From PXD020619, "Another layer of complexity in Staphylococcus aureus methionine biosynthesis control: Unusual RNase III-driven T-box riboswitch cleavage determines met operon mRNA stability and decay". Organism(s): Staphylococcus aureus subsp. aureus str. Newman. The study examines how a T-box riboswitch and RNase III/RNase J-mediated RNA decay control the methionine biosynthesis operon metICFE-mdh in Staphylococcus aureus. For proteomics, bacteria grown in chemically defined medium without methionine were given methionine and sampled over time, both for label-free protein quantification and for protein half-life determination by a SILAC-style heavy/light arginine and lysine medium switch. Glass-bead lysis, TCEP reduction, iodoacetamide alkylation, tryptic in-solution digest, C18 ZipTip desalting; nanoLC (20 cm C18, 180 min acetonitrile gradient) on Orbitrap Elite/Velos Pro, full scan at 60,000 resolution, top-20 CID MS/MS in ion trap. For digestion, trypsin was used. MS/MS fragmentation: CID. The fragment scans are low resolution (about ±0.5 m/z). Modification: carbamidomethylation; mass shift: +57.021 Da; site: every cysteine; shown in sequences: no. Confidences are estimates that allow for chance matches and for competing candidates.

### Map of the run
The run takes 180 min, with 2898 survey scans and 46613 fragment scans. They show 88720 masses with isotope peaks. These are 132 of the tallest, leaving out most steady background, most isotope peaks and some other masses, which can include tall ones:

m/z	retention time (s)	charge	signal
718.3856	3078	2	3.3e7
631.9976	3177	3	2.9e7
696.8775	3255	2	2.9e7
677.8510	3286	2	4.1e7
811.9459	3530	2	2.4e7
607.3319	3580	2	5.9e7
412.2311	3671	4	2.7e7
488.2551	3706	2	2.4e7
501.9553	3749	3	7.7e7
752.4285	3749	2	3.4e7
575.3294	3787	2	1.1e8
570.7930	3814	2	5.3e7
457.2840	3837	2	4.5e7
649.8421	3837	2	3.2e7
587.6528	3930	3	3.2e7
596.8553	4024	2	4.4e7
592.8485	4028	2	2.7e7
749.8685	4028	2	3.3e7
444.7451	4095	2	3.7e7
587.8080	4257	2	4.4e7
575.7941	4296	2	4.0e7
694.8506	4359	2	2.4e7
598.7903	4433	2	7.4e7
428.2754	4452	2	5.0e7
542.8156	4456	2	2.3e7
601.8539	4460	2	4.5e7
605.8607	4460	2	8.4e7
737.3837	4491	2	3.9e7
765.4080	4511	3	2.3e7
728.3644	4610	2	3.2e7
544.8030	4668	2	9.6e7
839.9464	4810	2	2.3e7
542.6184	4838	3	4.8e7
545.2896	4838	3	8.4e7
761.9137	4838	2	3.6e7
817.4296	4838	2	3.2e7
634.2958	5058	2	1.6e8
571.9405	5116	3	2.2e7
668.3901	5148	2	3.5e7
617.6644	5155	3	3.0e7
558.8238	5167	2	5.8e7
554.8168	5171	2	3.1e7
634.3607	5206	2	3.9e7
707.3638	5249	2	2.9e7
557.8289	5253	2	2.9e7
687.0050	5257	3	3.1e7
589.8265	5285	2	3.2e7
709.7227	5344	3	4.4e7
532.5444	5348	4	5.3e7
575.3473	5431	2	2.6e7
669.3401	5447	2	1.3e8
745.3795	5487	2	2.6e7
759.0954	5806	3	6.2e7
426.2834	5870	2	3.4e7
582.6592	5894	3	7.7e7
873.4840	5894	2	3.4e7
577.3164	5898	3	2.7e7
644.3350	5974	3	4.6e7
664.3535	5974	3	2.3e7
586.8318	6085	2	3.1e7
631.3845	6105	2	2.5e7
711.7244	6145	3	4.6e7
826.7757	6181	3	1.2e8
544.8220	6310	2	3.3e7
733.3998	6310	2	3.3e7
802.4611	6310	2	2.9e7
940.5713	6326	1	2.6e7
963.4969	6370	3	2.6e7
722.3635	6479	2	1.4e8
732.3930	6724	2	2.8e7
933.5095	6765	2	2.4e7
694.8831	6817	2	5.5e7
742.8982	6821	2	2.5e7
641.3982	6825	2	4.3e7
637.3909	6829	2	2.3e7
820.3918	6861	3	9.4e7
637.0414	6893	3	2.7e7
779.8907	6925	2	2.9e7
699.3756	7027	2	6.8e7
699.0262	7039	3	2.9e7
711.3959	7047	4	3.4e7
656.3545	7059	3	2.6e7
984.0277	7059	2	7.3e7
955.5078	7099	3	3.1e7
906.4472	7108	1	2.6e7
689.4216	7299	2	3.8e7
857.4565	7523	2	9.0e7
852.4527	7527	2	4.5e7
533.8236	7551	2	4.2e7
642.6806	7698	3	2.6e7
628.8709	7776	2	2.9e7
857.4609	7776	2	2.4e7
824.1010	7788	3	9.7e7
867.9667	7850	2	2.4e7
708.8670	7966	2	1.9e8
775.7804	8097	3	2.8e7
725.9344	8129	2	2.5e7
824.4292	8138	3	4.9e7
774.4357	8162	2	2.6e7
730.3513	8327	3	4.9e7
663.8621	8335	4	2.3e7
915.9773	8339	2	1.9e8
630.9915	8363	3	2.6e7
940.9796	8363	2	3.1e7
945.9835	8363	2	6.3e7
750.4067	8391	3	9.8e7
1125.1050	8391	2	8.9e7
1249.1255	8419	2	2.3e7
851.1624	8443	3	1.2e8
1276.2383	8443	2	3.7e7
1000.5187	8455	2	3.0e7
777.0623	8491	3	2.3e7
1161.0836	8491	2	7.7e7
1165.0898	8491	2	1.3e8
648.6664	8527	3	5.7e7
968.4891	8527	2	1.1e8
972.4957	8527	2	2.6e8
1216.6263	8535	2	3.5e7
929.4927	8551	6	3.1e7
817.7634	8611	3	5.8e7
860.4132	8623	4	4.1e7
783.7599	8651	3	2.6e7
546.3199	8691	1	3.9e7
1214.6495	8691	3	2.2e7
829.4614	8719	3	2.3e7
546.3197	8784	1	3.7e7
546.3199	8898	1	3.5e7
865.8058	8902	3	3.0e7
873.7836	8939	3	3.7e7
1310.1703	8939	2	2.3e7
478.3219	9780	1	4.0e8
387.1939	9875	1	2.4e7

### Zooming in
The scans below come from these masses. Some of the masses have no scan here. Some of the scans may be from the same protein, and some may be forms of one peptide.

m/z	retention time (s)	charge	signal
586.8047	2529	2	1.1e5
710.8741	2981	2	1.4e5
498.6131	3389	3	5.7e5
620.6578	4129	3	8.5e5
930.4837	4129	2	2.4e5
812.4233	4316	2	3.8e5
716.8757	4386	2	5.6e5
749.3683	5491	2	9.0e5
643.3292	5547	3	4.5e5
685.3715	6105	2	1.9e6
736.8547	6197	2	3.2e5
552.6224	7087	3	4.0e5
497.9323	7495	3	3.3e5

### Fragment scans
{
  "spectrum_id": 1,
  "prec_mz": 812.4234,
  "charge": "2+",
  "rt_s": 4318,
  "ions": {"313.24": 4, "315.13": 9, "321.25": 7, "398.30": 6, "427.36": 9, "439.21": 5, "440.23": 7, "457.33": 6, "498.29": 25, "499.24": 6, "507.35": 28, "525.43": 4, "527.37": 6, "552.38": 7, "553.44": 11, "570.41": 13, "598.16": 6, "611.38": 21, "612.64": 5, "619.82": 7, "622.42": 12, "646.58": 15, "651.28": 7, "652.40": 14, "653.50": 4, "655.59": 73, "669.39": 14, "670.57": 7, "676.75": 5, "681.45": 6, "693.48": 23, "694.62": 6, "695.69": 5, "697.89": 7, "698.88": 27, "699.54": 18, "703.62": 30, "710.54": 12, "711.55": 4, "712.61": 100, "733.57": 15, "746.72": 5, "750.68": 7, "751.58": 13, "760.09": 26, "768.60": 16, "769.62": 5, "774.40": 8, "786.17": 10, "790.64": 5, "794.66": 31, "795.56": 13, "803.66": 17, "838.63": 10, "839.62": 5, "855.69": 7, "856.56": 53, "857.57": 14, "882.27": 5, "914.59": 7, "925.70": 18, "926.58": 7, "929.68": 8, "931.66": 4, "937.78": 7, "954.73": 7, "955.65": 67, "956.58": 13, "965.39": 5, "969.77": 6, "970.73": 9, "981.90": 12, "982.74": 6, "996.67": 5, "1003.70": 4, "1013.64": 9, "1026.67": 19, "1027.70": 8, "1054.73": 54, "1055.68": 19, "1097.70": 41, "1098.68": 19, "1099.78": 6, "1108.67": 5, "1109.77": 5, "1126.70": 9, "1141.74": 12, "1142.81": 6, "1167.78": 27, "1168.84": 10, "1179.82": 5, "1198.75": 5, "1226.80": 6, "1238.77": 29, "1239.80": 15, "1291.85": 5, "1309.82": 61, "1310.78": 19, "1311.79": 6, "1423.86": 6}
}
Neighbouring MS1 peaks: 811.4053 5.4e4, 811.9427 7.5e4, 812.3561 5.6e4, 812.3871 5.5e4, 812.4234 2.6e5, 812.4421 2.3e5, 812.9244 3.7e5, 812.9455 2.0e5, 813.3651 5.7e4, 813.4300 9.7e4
Leading candidate: SINPADTSQVIANASK[+8.0142]
Certainty: confident, 99%
Peaks accounted for:
m/z 313.24: y3
m/z 315.13: b3
m/z 427.36: y4
m/z 498.29: y5
m/z 499.24: y5+i
m/z 570.41: a6
m/z 611.38: y6
m/z 655.59: y13²⁺
m/z 681.45: b7-H2O
m/z 693.48: y7-NH3
m/z 694.62: y7-NH3+i
m/z 699.54: b7
m/z 703.62: y14-H2O²⁺
m/z 710.54: y7
m/z 711.55: y7+i
m/z 712.61: y14²⁺
m/z 803.66: prec-H2O²⁺
m/z 838.63: y8
m/z 839.62: y8+i
m/z 914.59: b9
m/z 925.70: y9
m/z 926.58: y9+i
m/z 996.67: b10-NH3
m/z 1013.64: b10
m/z 1026.67: y10
m/z 1027.70: y10+i
m/z 1108.67: b11-H2O
m/z 1109.77: b11-NH3
m/z 1126.70: b11
m/z 1141.74: y11
m/z 1142.81: y11+i
m/z 1179.82: b12-H2O
m/z 1291.85: y13-H2O
m/z 1309.82: y13
m/z 1310.78: y13+i
m/z 1423.86: y14

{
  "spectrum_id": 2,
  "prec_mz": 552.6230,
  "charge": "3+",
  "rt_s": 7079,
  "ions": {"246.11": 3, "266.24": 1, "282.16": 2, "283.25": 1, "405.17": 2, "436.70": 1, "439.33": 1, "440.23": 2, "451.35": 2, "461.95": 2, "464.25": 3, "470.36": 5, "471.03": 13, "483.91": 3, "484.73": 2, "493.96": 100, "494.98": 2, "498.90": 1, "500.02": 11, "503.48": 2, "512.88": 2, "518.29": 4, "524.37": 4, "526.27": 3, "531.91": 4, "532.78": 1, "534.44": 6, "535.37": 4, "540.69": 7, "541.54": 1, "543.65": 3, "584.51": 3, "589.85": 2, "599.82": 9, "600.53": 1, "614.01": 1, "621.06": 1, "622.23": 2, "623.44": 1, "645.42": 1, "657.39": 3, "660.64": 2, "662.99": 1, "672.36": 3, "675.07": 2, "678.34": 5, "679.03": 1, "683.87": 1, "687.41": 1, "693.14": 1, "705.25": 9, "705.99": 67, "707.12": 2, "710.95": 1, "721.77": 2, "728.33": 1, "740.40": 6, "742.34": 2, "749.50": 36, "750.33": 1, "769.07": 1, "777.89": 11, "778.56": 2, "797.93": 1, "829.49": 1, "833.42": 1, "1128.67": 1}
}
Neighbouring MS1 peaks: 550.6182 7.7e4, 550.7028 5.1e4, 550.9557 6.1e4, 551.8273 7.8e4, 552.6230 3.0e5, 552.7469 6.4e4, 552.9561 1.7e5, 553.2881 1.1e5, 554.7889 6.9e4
Leading candidate: TGSPDYLLHFLEQK[+8.0142]
Certainty: confident, 99%
Peaks accounted for:
m/z 246.11: b3
m/z 471.03: y11³⁺
m/z 483.91: b9-H2O²⁺
m/z 493.96: y12-H2O³⁺
m/z 500.02: y12³⁺
m/z 518.29: y8²⁺
m/z 599.82: y9²⁺
m/z 657.39: y10²⁺
m/z 672.36: y5
m/z 678.34: b12-H2O²⁺
m/z 705.99: y11²⁺
m/z 740.40: y12-H2O²⁺
m/z 742.34: b13-H2O²⁺
m/z 749.50: y12²⁺
m/z 777.89: y13²⁺

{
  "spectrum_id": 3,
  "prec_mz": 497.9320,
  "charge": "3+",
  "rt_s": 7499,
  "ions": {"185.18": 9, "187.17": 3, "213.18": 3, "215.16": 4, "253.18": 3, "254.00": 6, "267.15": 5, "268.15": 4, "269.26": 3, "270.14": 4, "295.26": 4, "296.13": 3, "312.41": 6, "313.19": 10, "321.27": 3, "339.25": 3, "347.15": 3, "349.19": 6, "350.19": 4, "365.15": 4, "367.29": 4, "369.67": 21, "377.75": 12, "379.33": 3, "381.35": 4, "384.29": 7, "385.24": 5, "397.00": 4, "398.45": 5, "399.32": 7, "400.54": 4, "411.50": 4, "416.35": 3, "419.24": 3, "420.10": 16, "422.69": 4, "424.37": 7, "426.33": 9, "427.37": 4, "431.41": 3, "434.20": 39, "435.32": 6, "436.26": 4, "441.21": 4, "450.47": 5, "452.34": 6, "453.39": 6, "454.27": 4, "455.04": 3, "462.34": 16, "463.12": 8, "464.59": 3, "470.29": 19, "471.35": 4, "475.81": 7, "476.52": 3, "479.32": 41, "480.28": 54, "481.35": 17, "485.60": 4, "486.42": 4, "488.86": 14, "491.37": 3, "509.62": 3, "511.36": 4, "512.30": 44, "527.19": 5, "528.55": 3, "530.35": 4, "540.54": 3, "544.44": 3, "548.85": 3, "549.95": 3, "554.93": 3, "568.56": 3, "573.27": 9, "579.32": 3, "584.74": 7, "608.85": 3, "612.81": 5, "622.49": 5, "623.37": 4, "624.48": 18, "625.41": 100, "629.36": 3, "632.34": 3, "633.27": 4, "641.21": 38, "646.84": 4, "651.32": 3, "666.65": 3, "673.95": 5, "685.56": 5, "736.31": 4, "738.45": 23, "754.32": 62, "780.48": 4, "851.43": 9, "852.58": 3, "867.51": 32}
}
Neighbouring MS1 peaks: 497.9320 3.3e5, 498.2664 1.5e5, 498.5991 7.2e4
Leading candidate: FSDYQLILDELK[+8.0142]
Certainty: confident, 99%
Peaks accounted for:
m/z 313.19: y5²⁺
m/z 369.67: y6²⁺
m/z 377.75: b6²⁺
m/z 426.33: y7²⁺
m/z 434.20: b7²⁺
m/z 512.30: y4
m/z 625.41: y5
m/z 641.21: b5
m/z 738.45: y6
m/z 754.32: b6
m/z 851.43: y7
m/z 852.58: y7+i
m/z 867.51: b7

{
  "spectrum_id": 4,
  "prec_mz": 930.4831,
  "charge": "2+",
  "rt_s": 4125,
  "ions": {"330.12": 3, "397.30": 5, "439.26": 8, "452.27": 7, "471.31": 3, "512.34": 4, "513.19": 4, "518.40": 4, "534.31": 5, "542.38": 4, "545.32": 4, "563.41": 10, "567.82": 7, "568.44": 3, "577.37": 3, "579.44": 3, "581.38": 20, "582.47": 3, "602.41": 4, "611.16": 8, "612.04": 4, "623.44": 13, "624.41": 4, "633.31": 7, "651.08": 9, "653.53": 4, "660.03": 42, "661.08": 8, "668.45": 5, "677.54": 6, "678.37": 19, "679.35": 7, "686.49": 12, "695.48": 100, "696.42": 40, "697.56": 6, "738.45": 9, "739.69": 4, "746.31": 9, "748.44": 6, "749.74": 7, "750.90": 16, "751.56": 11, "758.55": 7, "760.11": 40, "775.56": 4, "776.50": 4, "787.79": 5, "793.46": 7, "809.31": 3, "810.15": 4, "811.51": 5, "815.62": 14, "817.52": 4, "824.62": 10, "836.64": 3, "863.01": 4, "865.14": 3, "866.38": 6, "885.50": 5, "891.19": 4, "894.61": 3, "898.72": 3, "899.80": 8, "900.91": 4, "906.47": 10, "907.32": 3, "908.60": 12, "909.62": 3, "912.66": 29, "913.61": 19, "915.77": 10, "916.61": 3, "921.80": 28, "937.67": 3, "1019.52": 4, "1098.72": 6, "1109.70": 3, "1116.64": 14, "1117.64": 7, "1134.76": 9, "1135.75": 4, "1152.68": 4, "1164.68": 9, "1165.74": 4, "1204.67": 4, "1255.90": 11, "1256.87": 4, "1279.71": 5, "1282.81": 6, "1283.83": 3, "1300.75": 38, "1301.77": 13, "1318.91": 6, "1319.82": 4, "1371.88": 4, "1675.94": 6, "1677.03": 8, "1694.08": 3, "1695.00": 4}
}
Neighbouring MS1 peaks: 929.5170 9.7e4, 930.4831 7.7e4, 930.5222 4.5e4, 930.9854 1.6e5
Leading candidate: LVEEAPSPILDDETR[+10.0083]R[+10.0083]
Certainty: confident, 99%
Peaks accounted for:
m/z 452.27: y3
m/z 471.31: b4
m/z 542.38: b5
m/z 563.41: y4-H2O
m/z 581.38: y4
m/z 582.47: y4+i
m/z 651.08: y11-H2O²⁺
m/z 660.03: y11²⁺
m/z 678.37: y5-H2O
m/z 686.49: y12-H2O²⁺
m/z 695.48: y12²⁺
m/z 750.90: y13-H2O²⁺
m/z 760.11: y13²⁺
m/z 793.46: y6-H2O
m/z 811.51: y6
m/z 815.62: y14-H2O²⁺
m/z 824.62: y14²⁺
m/z 906.47: y7-H2O
m/z 907.32: y7-H2O+i
m/z 908.60: a9
m/z 921.80: prec-H2O²⁺
m/z 1019.52: y8-H2O
m/z 1116.64: y9-H2O
m/z 1134.76: y9
m/z 1135.75: y9+i
m/z 1164.68: b11
m/z 1165.74: b11+i
m/z 1204.67: y10-NH3
m/z 1279.71: b12
m/z 1300.75: y11-H2O
m/z 1301.77: y11-H2O+i
m/z 1371.88: y12-H2O
m/z 1675.94: b15

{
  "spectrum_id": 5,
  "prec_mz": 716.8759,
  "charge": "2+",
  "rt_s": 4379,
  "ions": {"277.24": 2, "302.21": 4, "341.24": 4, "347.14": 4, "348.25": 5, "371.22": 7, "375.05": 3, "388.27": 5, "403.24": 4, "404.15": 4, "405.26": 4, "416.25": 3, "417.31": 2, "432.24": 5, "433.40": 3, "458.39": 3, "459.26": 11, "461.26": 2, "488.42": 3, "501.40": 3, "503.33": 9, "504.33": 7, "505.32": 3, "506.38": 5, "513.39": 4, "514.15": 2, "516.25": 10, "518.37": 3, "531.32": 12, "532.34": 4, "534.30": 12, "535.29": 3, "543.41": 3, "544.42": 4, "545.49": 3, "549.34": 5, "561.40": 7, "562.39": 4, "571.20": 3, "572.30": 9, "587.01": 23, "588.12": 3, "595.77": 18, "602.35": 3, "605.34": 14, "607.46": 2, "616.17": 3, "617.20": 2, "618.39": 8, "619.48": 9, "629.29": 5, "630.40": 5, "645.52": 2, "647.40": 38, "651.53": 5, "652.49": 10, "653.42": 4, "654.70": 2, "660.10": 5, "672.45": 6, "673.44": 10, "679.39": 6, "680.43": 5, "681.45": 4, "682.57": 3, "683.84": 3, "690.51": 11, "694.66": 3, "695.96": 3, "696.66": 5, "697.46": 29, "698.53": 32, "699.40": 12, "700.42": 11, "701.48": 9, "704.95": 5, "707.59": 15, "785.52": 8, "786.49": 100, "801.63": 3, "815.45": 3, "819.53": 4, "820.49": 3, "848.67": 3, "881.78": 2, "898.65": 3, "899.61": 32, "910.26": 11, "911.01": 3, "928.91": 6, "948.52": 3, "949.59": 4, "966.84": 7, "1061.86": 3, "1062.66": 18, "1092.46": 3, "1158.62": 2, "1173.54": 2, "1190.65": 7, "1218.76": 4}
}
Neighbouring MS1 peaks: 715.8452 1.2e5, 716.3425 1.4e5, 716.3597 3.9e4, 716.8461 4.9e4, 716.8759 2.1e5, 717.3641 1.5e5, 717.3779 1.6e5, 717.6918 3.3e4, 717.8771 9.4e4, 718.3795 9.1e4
Leading candidate: IEQYLAPGGYGVR[+10.0083]
Certainty: confident, 99%
Peaks accounted for:
m/z 341.24: y3
m/z 371.22: b3
m/z 504.33: y4
m/z 505.32: y4+i
m/z 506.38: a4
m/z 516.25: b4-H2O
m/z 534.30: b4
m/z 535.29: b4+i
m/z 561.40: y5
m/z 595.77: y11²⁺
m/z 618.39: y6
m/z 619.48: a5
m/z 629.29: b5-H2O
m/z 630.40: b5-NH3
m/z 647.40: b5
m/z 697.46: y7-H2O
m/z 786.49: y8
m/z 815.45: b7
m/z 899.61: y9
m/z 1062.66: y10
m/z 1190.65: y11

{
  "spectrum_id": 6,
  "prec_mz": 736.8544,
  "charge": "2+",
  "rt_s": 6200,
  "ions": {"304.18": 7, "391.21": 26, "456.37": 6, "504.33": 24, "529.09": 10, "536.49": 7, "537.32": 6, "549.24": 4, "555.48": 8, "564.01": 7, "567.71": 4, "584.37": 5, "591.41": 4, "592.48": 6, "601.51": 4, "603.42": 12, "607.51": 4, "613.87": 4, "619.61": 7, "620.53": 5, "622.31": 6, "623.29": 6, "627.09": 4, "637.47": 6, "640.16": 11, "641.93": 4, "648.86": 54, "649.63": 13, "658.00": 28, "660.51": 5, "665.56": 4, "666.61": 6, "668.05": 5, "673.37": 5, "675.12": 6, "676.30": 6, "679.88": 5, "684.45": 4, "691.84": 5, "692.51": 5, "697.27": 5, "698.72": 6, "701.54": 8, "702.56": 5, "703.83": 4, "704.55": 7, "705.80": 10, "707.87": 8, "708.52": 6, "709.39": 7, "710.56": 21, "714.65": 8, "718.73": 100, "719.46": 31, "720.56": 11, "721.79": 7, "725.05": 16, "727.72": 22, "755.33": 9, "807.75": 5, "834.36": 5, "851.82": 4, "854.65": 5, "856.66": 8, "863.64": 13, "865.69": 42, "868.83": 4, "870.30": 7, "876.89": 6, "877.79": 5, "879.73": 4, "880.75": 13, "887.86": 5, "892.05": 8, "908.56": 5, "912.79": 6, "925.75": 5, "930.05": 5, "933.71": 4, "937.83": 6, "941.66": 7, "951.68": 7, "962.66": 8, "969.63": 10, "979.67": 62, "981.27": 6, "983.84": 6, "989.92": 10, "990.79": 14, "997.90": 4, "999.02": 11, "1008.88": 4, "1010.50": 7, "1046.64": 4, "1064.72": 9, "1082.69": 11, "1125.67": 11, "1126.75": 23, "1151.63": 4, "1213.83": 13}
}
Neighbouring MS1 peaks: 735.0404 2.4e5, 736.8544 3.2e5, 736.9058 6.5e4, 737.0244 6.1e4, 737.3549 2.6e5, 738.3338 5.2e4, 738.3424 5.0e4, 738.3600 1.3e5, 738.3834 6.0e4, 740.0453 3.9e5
Leading candidate: ASTSFNFDVLSER
Certainty: confident, 99%
Peaks accounted for:
m/z 304.18: y2
m/z 391.21: y3
m/z 504.33: y4
m/z 591.41: b6-NH3
m/z 603.42: y5
m/z 658.00: y11²⁺
m/z 701.54: y12²⁺ or y6-NH3
m/z 718.73: y6
m/z 755.33: b7
m/z 865.69: y7
m/z 951.68: b9-H2O
m/z 962.66: y8-NH3
m/z 969.63: b9
m/z 979.67: y8
m/z 1064.72: b10-H2O
m/z 1082.69: b10
m/z 1126.75: y9
m/z 1151.63: b11-H2O
m/z 1213.83: y10

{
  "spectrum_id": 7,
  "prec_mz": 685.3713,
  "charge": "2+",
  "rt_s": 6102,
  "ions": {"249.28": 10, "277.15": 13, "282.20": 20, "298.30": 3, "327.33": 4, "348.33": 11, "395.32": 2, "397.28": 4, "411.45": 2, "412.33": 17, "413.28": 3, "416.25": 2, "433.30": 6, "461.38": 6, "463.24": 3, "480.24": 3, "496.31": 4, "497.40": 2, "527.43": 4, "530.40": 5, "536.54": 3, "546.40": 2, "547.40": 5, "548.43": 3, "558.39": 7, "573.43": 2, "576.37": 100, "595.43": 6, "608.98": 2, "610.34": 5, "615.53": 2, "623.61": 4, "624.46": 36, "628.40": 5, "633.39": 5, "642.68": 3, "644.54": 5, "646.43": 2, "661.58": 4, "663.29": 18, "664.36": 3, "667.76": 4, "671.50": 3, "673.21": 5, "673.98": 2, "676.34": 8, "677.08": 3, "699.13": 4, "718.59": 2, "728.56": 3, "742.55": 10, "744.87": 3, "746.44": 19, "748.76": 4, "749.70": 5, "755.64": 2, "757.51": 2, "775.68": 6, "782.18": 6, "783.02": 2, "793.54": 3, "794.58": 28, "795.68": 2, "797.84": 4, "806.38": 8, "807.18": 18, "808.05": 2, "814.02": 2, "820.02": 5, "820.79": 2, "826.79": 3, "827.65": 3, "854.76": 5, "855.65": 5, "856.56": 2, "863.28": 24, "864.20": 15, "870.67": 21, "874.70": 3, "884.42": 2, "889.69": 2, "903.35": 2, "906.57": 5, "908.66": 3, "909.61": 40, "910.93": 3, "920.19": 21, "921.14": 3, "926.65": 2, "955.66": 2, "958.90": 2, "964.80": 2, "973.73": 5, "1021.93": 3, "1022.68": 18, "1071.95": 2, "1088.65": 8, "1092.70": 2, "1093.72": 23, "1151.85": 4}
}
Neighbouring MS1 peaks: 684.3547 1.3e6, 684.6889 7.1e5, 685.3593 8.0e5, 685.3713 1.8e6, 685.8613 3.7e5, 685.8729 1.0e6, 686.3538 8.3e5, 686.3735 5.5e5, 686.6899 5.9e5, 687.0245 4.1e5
Leading candidate: YLALDLGPDNIR[+10.0083]
Certainty: confident, 99%
Peaks accounted for:
m/z 249.28: a2
m/z 277.15: b2
m/z 298.30: y2
m/z 348.33: b3
m/z 412.33: y3
m/z 413.28: y3+i
m/z 433.30: a4
m/z 461.38: b4
m/z 527.43: y4
m/z 558.39: b5-H2O
m/z 576.37: b5
m/z 624.46: y5
m/z 671.50: b6-H2O
m/z 728.56: b7-H2O
m/z 746.44: b7
m/z 794.58: y7
m/z 795.68: y7+i
m/z 909.61: y8
m/z 1022.68: y9
m/z 1093.72: y10

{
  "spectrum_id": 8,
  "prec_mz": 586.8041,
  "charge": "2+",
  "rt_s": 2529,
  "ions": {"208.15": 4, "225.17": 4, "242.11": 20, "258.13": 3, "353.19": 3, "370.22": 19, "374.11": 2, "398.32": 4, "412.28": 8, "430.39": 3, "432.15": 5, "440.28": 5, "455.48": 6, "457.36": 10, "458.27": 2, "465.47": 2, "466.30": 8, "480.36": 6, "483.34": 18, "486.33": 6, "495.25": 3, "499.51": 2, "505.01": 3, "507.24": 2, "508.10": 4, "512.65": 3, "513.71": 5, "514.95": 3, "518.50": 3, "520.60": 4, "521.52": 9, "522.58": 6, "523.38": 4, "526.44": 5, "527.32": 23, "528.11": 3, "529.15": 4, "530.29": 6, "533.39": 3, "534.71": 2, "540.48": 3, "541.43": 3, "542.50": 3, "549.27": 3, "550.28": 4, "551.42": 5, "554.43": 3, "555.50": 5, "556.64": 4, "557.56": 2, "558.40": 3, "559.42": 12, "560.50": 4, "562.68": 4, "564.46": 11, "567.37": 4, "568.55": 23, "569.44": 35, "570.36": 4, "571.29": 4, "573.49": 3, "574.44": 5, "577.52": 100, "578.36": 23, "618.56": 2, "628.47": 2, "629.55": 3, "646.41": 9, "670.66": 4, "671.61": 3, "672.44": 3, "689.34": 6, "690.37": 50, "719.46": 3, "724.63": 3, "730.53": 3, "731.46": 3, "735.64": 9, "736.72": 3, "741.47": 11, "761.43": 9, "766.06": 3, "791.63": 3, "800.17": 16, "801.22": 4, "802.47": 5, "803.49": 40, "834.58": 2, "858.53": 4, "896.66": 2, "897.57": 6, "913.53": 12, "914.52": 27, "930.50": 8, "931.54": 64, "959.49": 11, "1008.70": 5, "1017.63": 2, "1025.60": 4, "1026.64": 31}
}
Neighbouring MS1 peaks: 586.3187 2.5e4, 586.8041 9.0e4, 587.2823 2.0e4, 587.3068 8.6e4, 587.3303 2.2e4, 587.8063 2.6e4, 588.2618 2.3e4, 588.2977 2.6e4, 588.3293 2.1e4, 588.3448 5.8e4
Leading candidate: LQQLYDK[+8.0142]EQ
Certainty: confident, 99%
Peaks accounted for:
m/z 225.17: b2-NH3
m/z 242.11: b2
m/z 258.13: y2-H2O
m/z 353.19: b3-NH3
m/z 370.22: b3
m/z 412.28: y3
m/z 457.36: y7-H2O²⁺
m/z 483.34: b4
m/z 521.52: y8-H2O²⁺
m/z 527.32: y4
m/z 577.52: prec-H2O²⁺
m/z 628.47: b5-H2O
m/z 646.41: b5
m/z 690.37: y5
m/z 761.43: b6
m/z 803.49: y6
m/z 897.57: b7
m/z 913.53: y7-H2O
m/z 914.52: y7-NH3
m/z 931.54: y7
m/z 1026.64: b8

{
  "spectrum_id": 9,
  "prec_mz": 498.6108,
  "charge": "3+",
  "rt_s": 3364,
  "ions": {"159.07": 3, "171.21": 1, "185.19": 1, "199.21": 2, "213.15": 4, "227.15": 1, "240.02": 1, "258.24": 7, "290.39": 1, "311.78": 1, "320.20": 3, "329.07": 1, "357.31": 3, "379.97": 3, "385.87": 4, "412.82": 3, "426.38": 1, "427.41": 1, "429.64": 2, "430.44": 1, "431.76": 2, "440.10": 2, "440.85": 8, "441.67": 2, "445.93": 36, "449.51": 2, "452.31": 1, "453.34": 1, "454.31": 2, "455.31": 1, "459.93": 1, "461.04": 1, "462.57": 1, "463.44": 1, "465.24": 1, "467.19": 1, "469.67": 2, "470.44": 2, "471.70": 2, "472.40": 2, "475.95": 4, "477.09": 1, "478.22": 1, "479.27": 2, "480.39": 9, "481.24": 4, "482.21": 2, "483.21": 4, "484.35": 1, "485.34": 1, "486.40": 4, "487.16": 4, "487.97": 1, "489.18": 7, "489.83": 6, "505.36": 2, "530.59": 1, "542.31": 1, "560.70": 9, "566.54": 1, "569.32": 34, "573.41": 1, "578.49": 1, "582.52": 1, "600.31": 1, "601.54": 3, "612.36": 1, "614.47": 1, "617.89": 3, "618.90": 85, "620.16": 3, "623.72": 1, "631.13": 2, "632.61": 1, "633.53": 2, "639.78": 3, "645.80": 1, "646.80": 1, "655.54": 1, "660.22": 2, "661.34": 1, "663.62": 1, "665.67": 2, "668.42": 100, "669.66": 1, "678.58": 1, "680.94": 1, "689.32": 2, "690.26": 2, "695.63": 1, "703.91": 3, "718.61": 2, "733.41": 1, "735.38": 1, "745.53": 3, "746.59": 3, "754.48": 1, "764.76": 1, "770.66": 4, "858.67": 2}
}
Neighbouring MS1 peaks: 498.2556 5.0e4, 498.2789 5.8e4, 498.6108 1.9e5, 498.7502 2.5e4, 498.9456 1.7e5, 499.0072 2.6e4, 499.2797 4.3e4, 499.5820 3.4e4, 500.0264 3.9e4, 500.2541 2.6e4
Leading candidate: SAVVQEGQNFLK[+8.0142]R[+10.0083]
Certainty: confident, 99%
Peaks accounted for:
m/z 159.07: b2
m/z 258.24: b3
m/z 357.31: b4
m/z 440.85: y7²⁺
m/z 445.93: y11³⁺
m/z 560.70: y9-H2O²⁺ or y9-NH3²⁺
m/z 569.32: y9²⁺
m/z 618.90: y10²⁺
m/z 668.42: y11²⁺
m/z 703.91: y12²⁺

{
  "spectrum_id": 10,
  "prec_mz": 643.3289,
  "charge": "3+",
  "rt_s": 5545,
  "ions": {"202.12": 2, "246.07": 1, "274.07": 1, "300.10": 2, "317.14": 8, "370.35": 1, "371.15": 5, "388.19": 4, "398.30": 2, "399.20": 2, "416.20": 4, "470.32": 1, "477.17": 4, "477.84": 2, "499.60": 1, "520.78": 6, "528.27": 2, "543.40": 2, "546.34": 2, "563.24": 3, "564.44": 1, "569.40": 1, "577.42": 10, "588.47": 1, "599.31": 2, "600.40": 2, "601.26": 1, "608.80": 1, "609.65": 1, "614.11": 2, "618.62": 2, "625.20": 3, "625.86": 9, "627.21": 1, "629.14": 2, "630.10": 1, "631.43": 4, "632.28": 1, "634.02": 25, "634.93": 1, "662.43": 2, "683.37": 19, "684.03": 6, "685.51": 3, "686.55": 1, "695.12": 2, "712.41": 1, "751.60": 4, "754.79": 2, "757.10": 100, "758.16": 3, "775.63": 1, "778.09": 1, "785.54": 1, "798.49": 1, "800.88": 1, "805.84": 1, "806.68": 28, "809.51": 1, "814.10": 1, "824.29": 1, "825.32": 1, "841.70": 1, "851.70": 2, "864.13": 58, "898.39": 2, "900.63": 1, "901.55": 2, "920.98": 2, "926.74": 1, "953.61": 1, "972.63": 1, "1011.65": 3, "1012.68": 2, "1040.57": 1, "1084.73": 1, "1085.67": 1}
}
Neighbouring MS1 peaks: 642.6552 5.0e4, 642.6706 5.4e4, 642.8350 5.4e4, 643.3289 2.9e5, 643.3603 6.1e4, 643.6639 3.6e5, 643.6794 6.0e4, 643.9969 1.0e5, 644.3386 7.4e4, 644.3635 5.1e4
Leading candidate: SNDVFVIISGSGSTEHLR[+10.0083]
Certainty: confident, 99%
Peaks accounted for:
m/z 317.14: b3
m/z 416.20: b4
m/z 477.17: y9²⁺
m/z 520.78: y10²⁺
m/z 563.24: b5
m/z 564.44: b5+i
m/z 577.42: y11²⁺
m/z 634.02: y12²⁺
m/z 757.10: y14²⁺
m/z 806.68: y15²⁺
m/z 864.13: y16²⁺

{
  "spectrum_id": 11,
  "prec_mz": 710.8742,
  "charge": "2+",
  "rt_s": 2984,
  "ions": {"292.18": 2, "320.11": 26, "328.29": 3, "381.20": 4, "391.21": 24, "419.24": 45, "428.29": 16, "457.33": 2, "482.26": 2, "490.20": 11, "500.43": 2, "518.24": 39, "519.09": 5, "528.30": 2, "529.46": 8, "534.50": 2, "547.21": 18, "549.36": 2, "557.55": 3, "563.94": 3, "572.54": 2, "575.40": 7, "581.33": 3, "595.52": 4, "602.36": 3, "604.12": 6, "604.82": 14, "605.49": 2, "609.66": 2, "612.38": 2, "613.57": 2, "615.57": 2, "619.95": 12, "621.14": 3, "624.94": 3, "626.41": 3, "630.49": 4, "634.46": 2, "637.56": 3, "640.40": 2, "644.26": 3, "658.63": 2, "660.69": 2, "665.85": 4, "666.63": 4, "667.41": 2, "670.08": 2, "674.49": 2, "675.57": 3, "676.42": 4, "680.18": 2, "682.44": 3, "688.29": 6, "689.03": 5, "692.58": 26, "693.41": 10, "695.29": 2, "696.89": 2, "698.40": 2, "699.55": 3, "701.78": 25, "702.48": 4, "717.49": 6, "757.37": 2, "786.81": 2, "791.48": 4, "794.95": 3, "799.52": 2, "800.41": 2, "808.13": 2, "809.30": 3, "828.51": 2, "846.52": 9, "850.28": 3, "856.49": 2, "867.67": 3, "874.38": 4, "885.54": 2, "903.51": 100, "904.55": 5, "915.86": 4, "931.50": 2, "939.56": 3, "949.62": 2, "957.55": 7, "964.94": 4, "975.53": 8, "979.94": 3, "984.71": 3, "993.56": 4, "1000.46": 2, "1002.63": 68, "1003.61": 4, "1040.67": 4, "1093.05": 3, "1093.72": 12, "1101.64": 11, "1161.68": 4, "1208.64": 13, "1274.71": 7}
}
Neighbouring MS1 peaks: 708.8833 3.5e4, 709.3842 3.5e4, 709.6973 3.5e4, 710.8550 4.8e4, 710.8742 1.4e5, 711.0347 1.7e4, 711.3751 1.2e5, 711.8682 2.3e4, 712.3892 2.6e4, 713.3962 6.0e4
Leading candidate: [-17.0265]-QAHVVGESTTPAIK
Certainty: confident, 99%
Peaks accounted for:
m/z 292.18: a3
m/z 320.11: b3
m/z 391.21: a4
m/z 419.24: b4
m/z 428.29: y4
m/z 490.20: a5
m/z 518.24: b5
m/z 519.09: b5+i
m/z 529.46: y5
m/z 547.21: a6
m/z 575.40: b6
m/z 612.38: y6-H2O
m/z 619.95: y12²⁺
m/z 630.49: y6
m/z 676.42: a7
m/z 701.78: prec-H2O²⁺
m/z 717.49: y7
m/z 791.48: b8
m/z 828.51: y8-H2O
m/z 846.52: y8
m/z 874.38: b9-H2O
m/z 885.54: y9-H2O
m/z 903.51: y9
m/z 904.55: y9+i
m/z 975.53: b10-H2O
m/z 993.56: b10
m/z 1002.63: y10
m/z 1003.61: y10+i
m/z 1101.64: y11
m/z 1161.68: b12
m/z 1274.71: b13

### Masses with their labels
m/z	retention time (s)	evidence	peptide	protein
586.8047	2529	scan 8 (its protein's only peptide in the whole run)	LQQLYDK[+8.0142]EQ	Uncharacterized protein (A0A0H3K812) (rests on one peptide)
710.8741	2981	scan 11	[-17.0265]-QAHVVGESTTPAIK	Uncharacterized protein (A0A0H3KB62)
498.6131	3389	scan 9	SAVVQEGQNFLK[+8.0142]R[+10.0083]	rocA
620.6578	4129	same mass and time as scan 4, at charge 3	LVEEAPSPILDDETR[+10.0083]R[+10.0083]	Biotin carboxylase (A0AA40JNC2)
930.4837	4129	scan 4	LVEEAPSPILDDETR[+10.0083]R[+10.0083]	Biotin carboxylase (A0AA40JNC2)
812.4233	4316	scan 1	SINPADTSQVIANASK[+8.0142]	rocA
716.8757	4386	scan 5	IEQYLAPGGYGVR[+10.0083]	Biotin carboxylase (A0AA40JNC2)
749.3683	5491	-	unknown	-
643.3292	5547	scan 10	SNDVFVIISGSGSTEHLR[+10.0083]	Uncharacterized protein (A0A0H3KB62)
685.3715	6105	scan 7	YLALDLGPDNIR[+10.0083]	Enoyl-[acyl-carrier-protein] reductase [NADPH] (A0A0H3K7V7)
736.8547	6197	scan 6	ASTSFNFDVLSER	parE
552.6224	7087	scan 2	TGSPDYLLHFLEQK[+8.0142]	rocA
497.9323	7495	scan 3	FSDYQLILDELK[+8.0142]	Uncharacterized protein (A0A0H3KB62)

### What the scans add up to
- Scans 1, 2 and 9: 3 peptides of 1-pyrroline-5-carboxylate dehydrogenase (rocA, A6QK44). These scans cover residues 54-69, 270-282 and 495-508 of its 514 residues.
- Scans 3, 10 and 11: 3 peptides of Uncharacterized protein (NWMN_0534, A0A0H3KB62). These scans cover residues 4-15 and 64-95 of its 182 residues.
- Scans 4 and 5: 2 peptides of Biotin carboxylase (QU38_09300, A0AA40JNC2). These scans cover residues 237-252 and 355-367 of its 451 residues.